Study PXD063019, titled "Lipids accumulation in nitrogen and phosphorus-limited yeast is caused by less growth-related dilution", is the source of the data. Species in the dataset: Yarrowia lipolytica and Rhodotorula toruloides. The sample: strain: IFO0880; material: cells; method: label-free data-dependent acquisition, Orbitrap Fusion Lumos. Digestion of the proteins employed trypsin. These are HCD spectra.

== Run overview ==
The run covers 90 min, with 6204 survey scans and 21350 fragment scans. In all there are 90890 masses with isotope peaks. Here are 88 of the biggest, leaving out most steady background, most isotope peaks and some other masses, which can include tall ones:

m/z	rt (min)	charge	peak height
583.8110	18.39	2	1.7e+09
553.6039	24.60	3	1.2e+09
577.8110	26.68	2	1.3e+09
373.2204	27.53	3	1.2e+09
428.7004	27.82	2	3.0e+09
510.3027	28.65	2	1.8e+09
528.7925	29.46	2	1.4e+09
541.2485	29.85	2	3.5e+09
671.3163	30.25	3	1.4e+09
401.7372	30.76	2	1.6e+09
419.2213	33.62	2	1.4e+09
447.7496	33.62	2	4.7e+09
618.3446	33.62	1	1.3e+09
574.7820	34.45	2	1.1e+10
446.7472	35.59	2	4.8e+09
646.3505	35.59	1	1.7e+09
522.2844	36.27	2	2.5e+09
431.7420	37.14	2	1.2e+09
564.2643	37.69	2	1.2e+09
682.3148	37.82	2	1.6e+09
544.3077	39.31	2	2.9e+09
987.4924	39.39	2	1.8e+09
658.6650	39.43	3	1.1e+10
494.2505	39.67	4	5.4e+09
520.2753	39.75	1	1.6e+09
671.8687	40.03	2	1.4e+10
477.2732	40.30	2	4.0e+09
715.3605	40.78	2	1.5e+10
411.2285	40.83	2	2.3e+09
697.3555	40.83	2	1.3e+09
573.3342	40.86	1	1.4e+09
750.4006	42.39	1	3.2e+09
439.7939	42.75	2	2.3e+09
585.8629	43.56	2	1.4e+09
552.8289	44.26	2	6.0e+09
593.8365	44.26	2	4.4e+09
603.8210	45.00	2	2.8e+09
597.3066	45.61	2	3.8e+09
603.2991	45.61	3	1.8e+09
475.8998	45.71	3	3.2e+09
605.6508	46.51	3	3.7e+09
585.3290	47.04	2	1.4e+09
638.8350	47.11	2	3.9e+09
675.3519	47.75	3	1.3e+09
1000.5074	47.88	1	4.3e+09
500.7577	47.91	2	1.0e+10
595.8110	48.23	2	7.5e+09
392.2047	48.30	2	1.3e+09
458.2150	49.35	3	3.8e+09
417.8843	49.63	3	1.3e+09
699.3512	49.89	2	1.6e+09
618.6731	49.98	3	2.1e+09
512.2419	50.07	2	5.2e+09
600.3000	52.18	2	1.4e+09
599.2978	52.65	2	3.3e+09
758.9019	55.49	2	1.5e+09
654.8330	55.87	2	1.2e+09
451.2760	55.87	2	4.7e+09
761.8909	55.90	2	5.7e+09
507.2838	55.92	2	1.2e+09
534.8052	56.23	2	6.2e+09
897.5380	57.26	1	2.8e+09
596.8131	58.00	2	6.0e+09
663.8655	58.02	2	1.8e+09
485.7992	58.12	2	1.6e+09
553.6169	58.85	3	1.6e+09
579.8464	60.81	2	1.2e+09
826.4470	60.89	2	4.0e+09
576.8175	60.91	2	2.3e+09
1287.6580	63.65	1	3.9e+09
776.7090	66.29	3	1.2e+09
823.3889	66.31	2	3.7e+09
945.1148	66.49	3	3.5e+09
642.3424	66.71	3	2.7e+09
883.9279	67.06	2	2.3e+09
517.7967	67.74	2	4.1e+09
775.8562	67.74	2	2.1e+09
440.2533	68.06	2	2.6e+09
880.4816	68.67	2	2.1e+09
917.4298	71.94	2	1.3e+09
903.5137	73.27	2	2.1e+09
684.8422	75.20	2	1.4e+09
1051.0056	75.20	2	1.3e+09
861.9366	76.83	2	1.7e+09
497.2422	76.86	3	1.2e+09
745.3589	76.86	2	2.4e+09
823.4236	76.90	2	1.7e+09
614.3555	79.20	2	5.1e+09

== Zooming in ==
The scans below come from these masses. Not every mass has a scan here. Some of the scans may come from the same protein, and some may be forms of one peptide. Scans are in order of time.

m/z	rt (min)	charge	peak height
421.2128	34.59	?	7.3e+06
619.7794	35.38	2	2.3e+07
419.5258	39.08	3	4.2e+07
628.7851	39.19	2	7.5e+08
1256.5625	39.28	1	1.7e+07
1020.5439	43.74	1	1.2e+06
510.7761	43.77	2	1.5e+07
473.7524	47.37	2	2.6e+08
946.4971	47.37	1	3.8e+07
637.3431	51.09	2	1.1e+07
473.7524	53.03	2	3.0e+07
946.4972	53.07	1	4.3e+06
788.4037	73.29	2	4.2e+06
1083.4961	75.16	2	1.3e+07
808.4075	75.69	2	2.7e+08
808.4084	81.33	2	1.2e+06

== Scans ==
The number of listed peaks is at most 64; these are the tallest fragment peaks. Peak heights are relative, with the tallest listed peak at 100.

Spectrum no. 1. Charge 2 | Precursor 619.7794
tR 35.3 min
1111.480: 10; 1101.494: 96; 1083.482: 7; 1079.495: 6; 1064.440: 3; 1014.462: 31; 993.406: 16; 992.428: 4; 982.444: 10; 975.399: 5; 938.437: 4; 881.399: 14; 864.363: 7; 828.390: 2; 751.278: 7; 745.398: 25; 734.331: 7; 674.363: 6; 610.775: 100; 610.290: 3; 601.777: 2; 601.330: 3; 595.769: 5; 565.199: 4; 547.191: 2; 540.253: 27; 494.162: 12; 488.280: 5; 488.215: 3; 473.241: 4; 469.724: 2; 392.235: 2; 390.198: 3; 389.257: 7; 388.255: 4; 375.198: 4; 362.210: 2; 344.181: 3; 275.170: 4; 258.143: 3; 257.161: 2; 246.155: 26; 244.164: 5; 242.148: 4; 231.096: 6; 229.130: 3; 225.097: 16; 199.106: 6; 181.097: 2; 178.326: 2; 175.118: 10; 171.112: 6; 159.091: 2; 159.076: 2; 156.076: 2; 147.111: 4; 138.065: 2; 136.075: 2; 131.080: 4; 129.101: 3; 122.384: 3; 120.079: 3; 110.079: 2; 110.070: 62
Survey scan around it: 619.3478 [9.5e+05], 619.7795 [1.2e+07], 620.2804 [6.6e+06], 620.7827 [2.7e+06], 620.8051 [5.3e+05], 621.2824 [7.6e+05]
Putative peptide: HSN(-17.03)GDAWLEAR
Conf.: 70%
Lower-ranked matches: none of these, probability 30%
Source protein: Iron-sulfur cluster biogenesis chaperone, mitochondrial (RHTO0S_10e00210g, A0A061B5K6), if the peptide is right
Identified fragments:
mz,ion
175.12,y1 +R
246.16,y2 +A
375.20,y3 +E
488.28,y4 +L
674.36,y5 +W
745.40,y6 +A
1014.46,y9 +N(-17.03)GD
1101.49,y10 +S
225.10,b2 +HS
494.16,b5 +N(-17.03)GD
565.20,b6 +A
751.28,b7 +W
864.36,b8 +L
993.41,b9 +E
1064.44,b10 +A
229.13,y2-17
1083.48,y10-18
547.19,b6-18
975.40,b9-18
610.78,parent-18^2
110.07,Imm-H
159.09,Imm-W

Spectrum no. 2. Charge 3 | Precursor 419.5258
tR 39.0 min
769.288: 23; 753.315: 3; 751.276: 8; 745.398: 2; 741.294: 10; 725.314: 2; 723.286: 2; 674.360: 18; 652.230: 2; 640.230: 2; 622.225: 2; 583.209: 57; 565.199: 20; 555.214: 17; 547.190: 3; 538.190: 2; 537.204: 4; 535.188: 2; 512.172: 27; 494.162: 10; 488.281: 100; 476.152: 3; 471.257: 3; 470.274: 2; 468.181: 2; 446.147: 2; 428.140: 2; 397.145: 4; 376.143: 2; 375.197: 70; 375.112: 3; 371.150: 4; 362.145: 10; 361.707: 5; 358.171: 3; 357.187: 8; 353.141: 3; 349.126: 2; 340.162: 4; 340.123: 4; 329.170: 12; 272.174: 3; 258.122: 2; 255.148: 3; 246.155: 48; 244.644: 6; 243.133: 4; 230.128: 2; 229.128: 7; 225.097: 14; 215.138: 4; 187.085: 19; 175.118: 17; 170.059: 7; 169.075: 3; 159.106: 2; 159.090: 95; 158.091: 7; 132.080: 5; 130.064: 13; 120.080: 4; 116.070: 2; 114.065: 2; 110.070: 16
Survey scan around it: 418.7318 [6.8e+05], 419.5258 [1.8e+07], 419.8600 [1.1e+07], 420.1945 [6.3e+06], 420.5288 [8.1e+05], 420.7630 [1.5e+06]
Putative peptide: HSN(+0.98)GDAWLEAR
Conf.: 99%
Lower-ranked matches: -
Source protein: Iron-sulfur cluster biogenesis chaperone, mitochondrial (RHTO0S_10e00210g, A0A061B5K6)
Identified fragments:
mz,ion
175.12,y1 +R
246.16,y2 +A
375.20,y3 +E
488.28,y4 +L
244.64,y4^2
674.36,y5 +W
745.40,y6 +A
225.10,b2 +HS
340.12,b3 +N(+0.98)
397.15,b4 +G
512.17,b5 +D
583.21,b6 +A
769.29,b7 +W
158.09,y1-17
229.13,y2-17
357.19,y3-18
358.17,y3-17
470.27,y4-18
471.26,y4-17
329.17,y5-17^2
494.16,b5-18
565.20,b6-18
751.28,b7-18
376.14,b7-18^2
555.21,a6
741.29,a7
215.14,int LE-28
230.13,int AW-28
243.13,int LE
258.12,int AW
375.11,int SN(+0.98)GD
110.07,Imm-H
159.09,Imm-W

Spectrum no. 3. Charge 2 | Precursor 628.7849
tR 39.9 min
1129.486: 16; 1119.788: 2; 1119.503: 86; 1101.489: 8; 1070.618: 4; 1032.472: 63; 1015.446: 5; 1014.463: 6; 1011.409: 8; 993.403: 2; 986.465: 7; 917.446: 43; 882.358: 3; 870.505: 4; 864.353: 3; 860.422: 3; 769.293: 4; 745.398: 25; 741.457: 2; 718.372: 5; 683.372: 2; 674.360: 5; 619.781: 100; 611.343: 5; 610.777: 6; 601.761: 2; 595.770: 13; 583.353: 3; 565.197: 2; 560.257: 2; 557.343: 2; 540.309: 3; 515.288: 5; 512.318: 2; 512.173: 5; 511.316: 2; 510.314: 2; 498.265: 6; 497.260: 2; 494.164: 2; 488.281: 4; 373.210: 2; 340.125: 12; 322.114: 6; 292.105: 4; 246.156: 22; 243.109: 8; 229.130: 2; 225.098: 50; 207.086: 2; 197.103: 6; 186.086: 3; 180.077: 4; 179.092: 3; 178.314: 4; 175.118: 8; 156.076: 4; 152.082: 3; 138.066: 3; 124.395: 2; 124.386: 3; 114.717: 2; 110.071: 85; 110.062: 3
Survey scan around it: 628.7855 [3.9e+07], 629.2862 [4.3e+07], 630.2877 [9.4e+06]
The same neutral mass as scan 2, at another charge. Shared peaks include that scan's b3, b5, b7, y1, y2, y4, y5 and y6.
Putative peptide: HSN(+0.98)GDAWLEAR
Conf.: 99%
Lower-ranked matches: -
Source protein: Iron-sulfur cluster biogenesis chaperone, mitochondrial (RHTO0S_10e00210g, A0A061B5K6)
Identified fragments:
mz,ion
175.12,y1 +R
246.16,y2 +A
488.28,y4 +LE
674.36,y5 +W
745.40,y6 +A
860.42,y7 +D
917.45,y8 +G
1032.47,y9 +N(+0.98)
1119.50,y10 +S
560.26,y10^2
225.10,b2 +HS
340.13,b3 +N(+0.98)
512.17,b5 +GD
292.11,b6^2 +A
769.29,b7 +W
1011.41,b9 +LE
229.13,y2-17
1014.46,y9-18
1015.45,y9-17
1101.49,y10-18
207.09,b2-18
322.11,b3-18
494.16,b5-18
565.20,b6-18
864.35,b8-18
993.40,b9-18
197.10,a2
619.78,parent-18^2
110.07,Imm-H

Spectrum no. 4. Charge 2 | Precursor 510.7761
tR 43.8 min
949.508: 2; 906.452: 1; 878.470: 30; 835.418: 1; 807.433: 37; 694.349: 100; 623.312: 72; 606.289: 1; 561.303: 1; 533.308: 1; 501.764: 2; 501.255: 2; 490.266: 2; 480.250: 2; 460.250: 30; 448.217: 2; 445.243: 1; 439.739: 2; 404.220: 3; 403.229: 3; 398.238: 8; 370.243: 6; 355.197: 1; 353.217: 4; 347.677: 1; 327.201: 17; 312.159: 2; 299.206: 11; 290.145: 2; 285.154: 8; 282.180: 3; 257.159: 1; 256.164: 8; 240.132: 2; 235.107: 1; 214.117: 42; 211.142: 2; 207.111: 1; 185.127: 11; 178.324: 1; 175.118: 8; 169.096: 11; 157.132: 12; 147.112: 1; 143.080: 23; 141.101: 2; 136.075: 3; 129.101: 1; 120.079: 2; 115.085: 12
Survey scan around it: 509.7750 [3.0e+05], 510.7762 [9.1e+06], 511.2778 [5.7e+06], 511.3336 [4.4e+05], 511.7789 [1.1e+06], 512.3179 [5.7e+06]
Putative peptide: AAALAYGLDR
Conf.: 99%
Lower-ranked matches: -
Source protein: Iron-sulfur cluster biogenesis chaperone, mitochondrial (RHTO0S_10e00210g, A0A061B5K6)
Identified fragments:
mz,ion
175.12,y1 +R
290.15,y2 +D
403.23,y3 +L
460.25,y4 +G
623.31,y5 +Y
312.16,y5^2
694.35,y6 +A
347.68,y6^2
807.43,y7 +L
404.22,y7^2
878.47,y8 +A
439.74,y8^2
949.51,y9 +A
143.08,b2 +AA
214.12,b3 +A
327.20,b4 +L
398.24,b5 +A
561.30,b6 +Y
606.29,y5-17
115.09,a2
299.21,a4
370.24,a5
533.31,a6
157.13,int AL-28
185.13,int AL
207.11,int AY-28
235.11,int AY
256.16,int AAL
136.08,Imm-Y

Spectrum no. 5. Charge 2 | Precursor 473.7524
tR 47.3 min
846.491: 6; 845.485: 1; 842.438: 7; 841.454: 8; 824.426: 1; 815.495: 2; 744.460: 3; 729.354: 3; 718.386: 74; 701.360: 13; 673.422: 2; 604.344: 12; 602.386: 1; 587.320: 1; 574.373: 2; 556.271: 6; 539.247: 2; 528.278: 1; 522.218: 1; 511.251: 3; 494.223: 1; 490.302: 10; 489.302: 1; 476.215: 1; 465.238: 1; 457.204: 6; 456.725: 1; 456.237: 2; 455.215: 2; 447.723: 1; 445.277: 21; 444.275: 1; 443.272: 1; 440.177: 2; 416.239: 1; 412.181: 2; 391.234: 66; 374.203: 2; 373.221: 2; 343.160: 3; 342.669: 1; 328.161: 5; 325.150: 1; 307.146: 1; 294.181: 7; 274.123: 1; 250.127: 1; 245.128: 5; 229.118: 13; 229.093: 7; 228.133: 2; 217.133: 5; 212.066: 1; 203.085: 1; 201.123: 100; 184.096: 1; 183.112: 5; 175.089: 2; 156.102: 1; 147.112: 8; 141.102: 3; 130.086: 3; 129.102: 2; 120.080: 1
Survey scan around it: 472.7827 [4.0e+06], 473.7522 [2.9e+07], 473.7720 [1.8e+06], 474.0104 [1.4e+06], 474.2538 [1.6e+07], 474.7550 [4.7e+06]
Putative peptide: DLNNVPFK
Conf.: 99%
Lower-ranked matches: -
Source protein: Iron-sulfur cluster biogenesis chaperone, mitochondrial (RHTO0S_10e00210g, A0A061B5K6)
Identified fragments:
mz,ion
147.11,y1 +K
294.18,y2 +F
391.23,y3 +P
490.30,y4 +V
604.34,y5 +N
718.39,y6 +N
416.24,y7^2 +L
229.12,b2 +DL
343.16,b3 +N
457.20,b4 +N
556.27,b5 +V
129.10,y1-18
130.09,y1-17
373.22,y3-18
374.20,y3-17
587.32,y5-17
701.36,y6-17
325.15,b3-18
440.18,b4-17
539.25,b5-17
201.12,a2
528.28,a5
465.24,parent-17^2
217.13,int PF-28
228.13,int LN
229.09,int NN
245.13,int PF
328.16,int NNV
120.08,Imm-F

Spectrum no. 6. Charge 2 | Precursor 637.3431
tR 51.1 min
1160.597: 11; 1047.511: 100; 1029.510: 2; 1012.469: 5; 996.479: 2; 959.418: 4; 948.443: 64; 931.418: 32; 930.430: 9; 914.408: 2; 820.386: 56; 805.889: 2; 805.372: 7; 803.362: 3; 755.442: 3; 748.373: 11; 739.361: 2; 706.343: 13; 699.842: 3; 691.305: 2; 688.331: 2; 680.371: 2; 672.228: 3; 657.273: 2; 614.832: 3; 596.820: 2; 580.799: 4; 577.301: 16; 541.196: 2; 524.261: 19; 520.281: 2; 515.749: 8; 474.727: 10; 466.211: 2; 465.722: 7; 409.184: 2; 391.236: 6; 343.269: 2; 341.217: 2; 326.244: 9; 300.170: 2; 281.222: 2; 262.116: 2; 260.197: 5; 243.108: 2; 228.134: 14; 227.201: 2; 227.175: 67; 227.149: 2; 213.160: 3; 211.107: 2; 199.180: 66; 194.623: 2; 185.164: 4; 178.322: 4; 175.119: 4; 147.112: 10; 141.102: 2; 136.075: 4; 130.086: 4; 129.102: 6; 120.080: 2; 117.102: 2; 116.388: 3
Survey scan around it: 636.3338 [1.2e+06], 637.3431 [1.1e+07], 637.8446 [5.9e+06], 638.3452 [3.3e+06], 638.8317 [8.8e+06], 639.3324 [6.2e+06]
Putative peptide: LLVQNQ(+0.98)GEMLK
Conf.: 98%
Lower-ranked matches: -
Source protein: ADP/ATP translocase (Rt10032_c19g6129, A0A511KP11)
Identified fragments:
mz,ion
147.11,y1 +K
260.20,y2 +L
391.24,y3 +M
520.28,y4 +E
577.30,y5 +G
706.34,y6 +Q(+0.98)
820.39,y7 +N
948.44,y8 +Q
474.73,y8^2
1047.51,y9 +V
524.26,y9^2
1160.60,y10 +L
580.80,y10^2
227.18,b2 +LL
326.24,b3 +V
129.10,y1-18
130.09,y1-17
688.33,y6-18
803.36,y7-17
930.43,y8-18
931.42,y8-17
465.72,y8-18^2
466.21,y8-17^2
1029.51,y9-18
515.75,y9-17^2
996.48,b9-18
199.18,a2
185.16,int LV-28
213.16,int LV
228.13,int VQ
243.11,int QN
341.22,int LVQ

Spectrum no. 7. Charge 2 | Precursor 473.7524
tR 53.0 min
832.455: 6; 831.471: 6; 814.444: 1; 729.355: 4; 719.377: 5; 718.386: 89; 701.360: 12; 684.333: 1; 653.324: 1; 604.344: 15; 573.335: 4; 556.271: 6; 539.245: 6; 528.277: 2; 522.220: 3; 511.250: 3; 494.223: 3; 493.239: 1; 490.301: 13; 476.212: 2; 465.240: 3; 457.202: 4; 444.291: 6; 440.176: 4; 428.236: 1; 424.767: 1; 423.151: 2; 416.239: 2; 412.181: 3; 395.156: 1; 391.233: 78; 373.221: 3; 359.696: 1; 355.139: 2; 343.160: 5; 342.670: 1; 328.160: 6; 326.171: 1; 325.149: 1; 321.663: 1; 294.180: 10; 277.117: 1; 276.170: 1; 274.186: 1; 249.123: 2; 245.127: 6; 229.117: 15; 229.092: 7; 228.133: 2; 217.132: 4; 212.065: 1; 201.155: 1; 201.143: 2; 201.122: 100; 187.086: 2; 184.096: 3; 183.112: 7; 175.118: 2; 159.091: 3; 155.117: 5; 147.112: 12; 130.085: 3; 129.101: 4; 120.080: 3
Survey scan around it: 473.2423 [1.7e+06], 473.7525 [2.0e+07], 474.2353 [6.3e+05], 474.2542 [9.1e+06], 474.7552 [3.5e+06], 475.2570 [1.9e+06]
Same precursor as scan 5, but 6 min later. Recurring here: that scan's b5, y1, y2, y3, y4, y5, y6 and y7^2.
Putative peptide: DLNNVPFK
Conf.: 99%
Lower-ranked matches: -
Source protein: Iron-sulfur cluster biogenesis chaperone, mitochondrial (RHTO0S_10e00210g, A0A061B5K6)
Identified fragments:
mz,ion
147.11,y1 +K
294.18,y2 +F
391.23,y3 +P
490.30,y4 +V
604.34,y5 +N
718.39,y6 +N
359.70,y6^2
831.47,y7 +L
416.24,y7^2
229.12,b2 +DL
343.16,b3 +N
457.20,b4 +N
556.27,b5 +V
653.32,b6 +P
129.10,y1-18
130.09,y1-17
276.17,y2-18
373.22,y3-18
701.36,y6-17
814.44,y7-17
325.15,b3-18
440.18,b4-17
539.25,b5-17
201.12,a2
528.28,a5
465.24,parent-17^2
217.13,int PF-28
228.13,int LN
229.09,int NN
245.13,int PF
328.16,int NNV
120.08,Imm-F

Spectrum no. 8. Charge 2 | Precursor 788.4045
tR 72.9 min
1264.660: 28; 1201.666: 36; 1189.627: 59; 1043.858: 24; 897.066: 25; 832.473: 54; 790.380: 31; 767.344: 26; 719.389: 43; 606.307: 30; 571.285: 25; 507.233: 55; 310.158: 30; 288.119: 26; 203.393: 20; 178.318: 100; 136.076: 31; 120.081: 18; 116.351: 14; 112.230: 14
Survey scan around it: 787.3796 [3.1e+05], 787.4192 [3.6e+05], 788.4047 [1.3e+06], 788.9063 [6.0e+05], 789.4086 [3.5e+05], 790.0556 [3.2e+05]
Putative peptide: ASEVEEVILVGGMSR
Conf.: 90%
Lower-ranked matches: -
Source protein: Iron-sulfur cluster biogenesis chaperone, mitochondrial (RHTO0S_10e00210g, A0A061B5K6)
Identified fragments:
mz,ion
507.23,y5
606.31,y6 +V
719.39,y7 +L
832.47,y8 +I
1189.63,y11 +EEV
288.12,b3 +ASE

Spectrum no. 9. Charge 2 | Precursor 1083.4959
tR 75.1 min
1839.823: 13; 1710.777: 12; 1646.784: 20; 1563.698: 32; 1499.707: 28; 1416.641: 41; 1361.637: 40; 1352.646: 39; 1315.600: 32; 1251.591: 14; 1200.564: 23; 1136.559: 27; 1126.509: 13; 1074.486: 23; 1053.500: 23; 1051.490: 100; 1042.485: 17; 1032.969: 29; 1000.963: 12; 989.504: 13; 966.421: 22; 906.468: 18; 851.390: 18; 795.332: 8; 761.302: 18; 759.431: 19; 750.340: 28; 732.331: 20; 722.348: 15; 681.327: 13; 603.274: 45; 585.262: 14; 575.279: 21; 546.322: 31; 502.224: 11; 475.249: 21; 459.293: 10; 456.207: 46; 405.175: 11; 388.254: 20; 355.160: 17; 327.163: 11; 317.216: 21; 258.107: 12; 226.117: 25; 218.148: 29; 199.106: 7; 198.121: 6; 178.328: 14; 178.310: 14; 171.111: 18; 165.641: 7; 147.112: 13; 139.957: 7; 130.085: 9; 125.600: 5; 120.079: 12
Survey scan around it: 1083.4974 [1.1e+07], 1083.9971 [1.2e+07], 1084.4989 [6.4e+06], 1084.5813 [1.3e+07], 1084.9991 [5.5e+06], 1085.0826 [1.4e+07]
Putative peptide: TPQEFFTDFM(+15.99)M(+15.99)GGVSAAVAK
Conf.: 99%
Lower-ranked matches: -
Source protein: ADP/ATP translocase (Rt10032_c19g6129, A0A511KP11)
Identified fragments:
mz,ion
147.11,y1 +K
218.15,y2 +A
317.22,y3 +V
388.25,y4 +A
459.29,y5 +A
546.32,y6 +S
759.43,y9 +GGV
906.47,y10 +M(+15.99)
1053.50,y11 +M(+15.99)
1200.56,y12 +F
1315.60,y13 +D
1416.64,y14 +T
1563.70,y15 +F
1710.78,y16 +F
1839.82,y17 +E
1032.97,y19^2 +PQ
199.11,b2 +TP
327.16,b3 +Q
456.21,b4 +E
603.27,b5 +F
750.34,b6 +F
851.39,b7 +T
966.42,b8 +D
130.09,y1-17
989.50,y11-64
1251.59,y13-64
1352.65,y14-64
1499.71,y15-64
1646.78,y16-64
1000.96,y19-64^2
585.26,b5-18
732.33,b6-18
171.11,a2
575.28,a5
722.35,a6
1051.49,parent-64^2
1074.49,parent-18^2
198.12,int PQ-28
226.12,int PQ
258.11,int QE
355.16,int PQE
405.18,int QEF
502.22,int PQEF
120.08,Imm-F

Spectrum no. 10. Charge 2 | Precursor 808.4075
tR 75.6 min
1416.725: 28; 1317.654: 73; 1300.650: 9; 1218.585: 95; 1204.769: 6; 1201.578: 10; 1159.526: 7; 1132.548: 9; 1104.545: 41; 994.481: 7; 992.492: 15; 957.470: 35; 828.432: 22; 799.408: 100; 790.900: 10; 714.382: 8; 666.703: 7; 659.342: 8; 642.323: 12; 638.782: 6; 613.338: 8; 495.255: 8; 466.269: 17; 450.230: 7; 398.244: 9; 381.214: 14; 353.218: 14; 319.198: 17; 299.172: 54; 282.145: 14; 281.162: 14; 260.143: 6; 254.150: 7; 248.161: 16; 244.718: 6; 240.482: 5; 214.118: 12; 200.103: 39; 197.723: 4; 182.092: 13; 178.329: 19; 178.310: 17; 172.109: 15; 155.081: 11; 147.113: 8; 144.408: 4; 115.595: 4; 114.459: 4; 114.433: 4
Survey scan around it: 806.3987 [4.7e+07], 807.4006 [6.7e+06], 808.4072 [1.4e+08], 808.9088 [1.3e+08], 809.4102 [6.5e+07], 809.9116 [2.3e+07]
Putative peptide: QAVVNFENTFFATK
Conf.: 99%
Lower-ranked matches: -
Source protein: Iron-sulfur cluster biogenesis chaperone, mitochondrial (RHTO0S_10e00210g, A0A061B5K6)
Identified fragments:
mz,ion
147.11,y1 +K
248.16,y2 +T
319.20,y3 +A
466.27,y4 +F
613.34,y5 +F
714.38,y6 +T
828.43,y7 +N
957.47,y8 +E
1104.55,y9 +F
1218.59,y10 +N
1317.65,y11 +V
1416.73,y12 +V
200.10,b2 +QA
299.17,b3 +V
398.24,b4 +V
182.09,b2-18
281.16,b3-18
282.15,b3-17
381.21,b4-17
495.26,b5-17
642.32,b6-17
1132.55,b10-18
172.11,a2
799.41,parent-18^2
214.12,int VN

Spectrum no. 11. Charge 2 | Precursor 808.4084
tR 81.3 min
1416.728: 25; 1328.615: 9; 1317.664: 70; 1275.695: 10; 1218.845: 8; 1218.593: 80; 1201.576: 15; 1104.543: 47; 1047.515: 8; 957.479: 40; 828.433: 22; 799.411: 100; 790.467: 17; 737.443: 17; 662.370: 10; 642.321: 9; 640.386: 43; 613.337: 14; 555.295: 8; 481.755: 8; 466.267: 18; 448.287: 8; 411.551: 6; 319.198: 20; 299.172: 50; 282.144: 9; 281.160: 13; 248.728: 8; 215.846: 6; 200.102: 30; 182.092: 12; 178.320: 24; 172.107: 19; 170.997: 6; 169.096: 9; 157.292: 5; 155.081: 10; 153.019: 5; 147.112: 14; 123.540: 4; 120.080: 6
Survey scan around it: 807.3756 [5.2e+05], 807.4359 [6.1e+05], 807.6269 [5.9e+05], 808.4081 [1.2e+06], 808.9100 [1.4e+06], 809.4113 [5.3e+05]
Same precursor as scan 10, but 6 min later. Recurring here: that scan's y4, y5, y7, y8, y9, y10, y11 and y12.
Putative peptide: QAVVNFENTFFATK
Conf.: 99%
Lower-ranked matches: -
Source protein: Iron-sulfur cluster biogenesis chaperone, mitochondrial (RHTO0S_10e00210g, A0A061B5K6)
Identified fragments:
mz,ion
147.11,y1 +K
319.20,y3 +AT
466.27,y4 +F
613.34,y5 +F
828.43,y7 +NT
957.48,y8 +E
1104.54,y9 +F
1218.59,y10 +N
1317.66,y11 +V
1416.73,y12 +V
200.10,b2 +QA
299.17,b3 +V
1201.58,y10-17
182.09,b2-18
281.16,b3-18
282.14,b3-17
642.32,b6-17
172.11,a2
799.41,parent-18^2
120.08,Imm-F

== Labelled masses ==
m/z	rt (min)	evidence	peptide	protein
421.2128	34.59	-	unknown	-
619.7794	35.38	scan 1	HSN(-17.03)GDAWLEAR (uncertain)	Iron-sulfur cluster biogenesis chaperone, mitochondrial (A0A061B5K6), if the peptide is right
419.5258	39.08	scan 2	HSN(+0.98)GDAWLEAR	Iron-sulfur cluster biogenesis chaperone, mitochondrial (A0A061B5K6)
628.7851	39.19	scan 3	HSN(+0.98)GDAWLEAR	Iron-sulfur cluster biogenesis chaperone, mitochondrial (A0A061B5K6)
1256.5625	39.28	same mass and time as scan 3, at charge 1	HSN(+0.98)GDAWLEAR	Iron-sulfur cluster biogenesis chaperone, mitochondrial (A0A061B5K6)
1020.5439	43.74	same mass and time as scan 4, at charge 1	AAALAYGLDR	Iron-sulfur cluster biogenesis chaperone, mitochondrial (A0A061B5K6)
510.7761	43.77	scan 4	AAALAYGLDR	Iron-sulfur cluster biogenesis chaperone, mitochondrial (A0A061B5K6)
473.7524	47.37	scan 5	DLNNVPFK	Iron-sulfur cluster biogenesis chaperone, mitochondrial (A0A061B5K6)
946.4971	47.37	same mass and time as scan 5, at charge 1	DLNNVPFK	Iron-sulfur cluster biogenesis chaperone, mitochondrial (A0A061B5K6)
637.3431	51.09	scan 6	LLVQNQ(+0.98)GEMLK	ADP/ATP translocase (A0A511KP11)
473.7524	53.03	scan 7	DLNNVPFK	Iron-sulfur cluster biogenesis chaperone, mitochondrial (A0A061B5K6)
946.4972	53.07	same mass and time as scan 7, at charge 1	DLNNVPFK	Iron-sulfur cluster biogenesis chaperone, mitochondrial (A0A061B5K6)
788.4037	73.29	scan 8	ASEVEEVILVGGMSR	Iron-sulfur cluster biogenesis chaperone, mitochondrial (A0A061B5K6)
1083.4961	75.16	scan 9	TPQEFFTDFM(+15.99)M(+15.99)GGVSAAVAK	ADP/ATP translocase (A0A511KP11)
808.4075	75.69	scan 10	QAVVNFENTFFATK	Iron-sulfur cluster biogenesis chaperone, mitochondrial (A0A061B5K6)
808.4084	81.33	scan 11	QAVVNFENTFFATK	Iron-sulfur cluster biogenesis chaperone, mitochondrial (A0A061B5K6)

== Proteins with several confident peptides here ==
- Scans 2, 3, 4, 5, 7, 8, 10 and 11: 5 peptides of Iron-sulfur cluster biogenesis chaperone, mitochondrial (RHTO0S_10e00210g, A0A061B5K6). These scans cover residues 88-101, 116-123, 127-137, 205-214 and 357-371 of its 660 residues. Scan 1 may belong here too.
- Scans 6 and 9: 2 peptides of ADP/ATP translocase (Rt10032_c19g6129, A0A511KP11). These scans cover residues 7-26 and 37-47 of its 312 residues.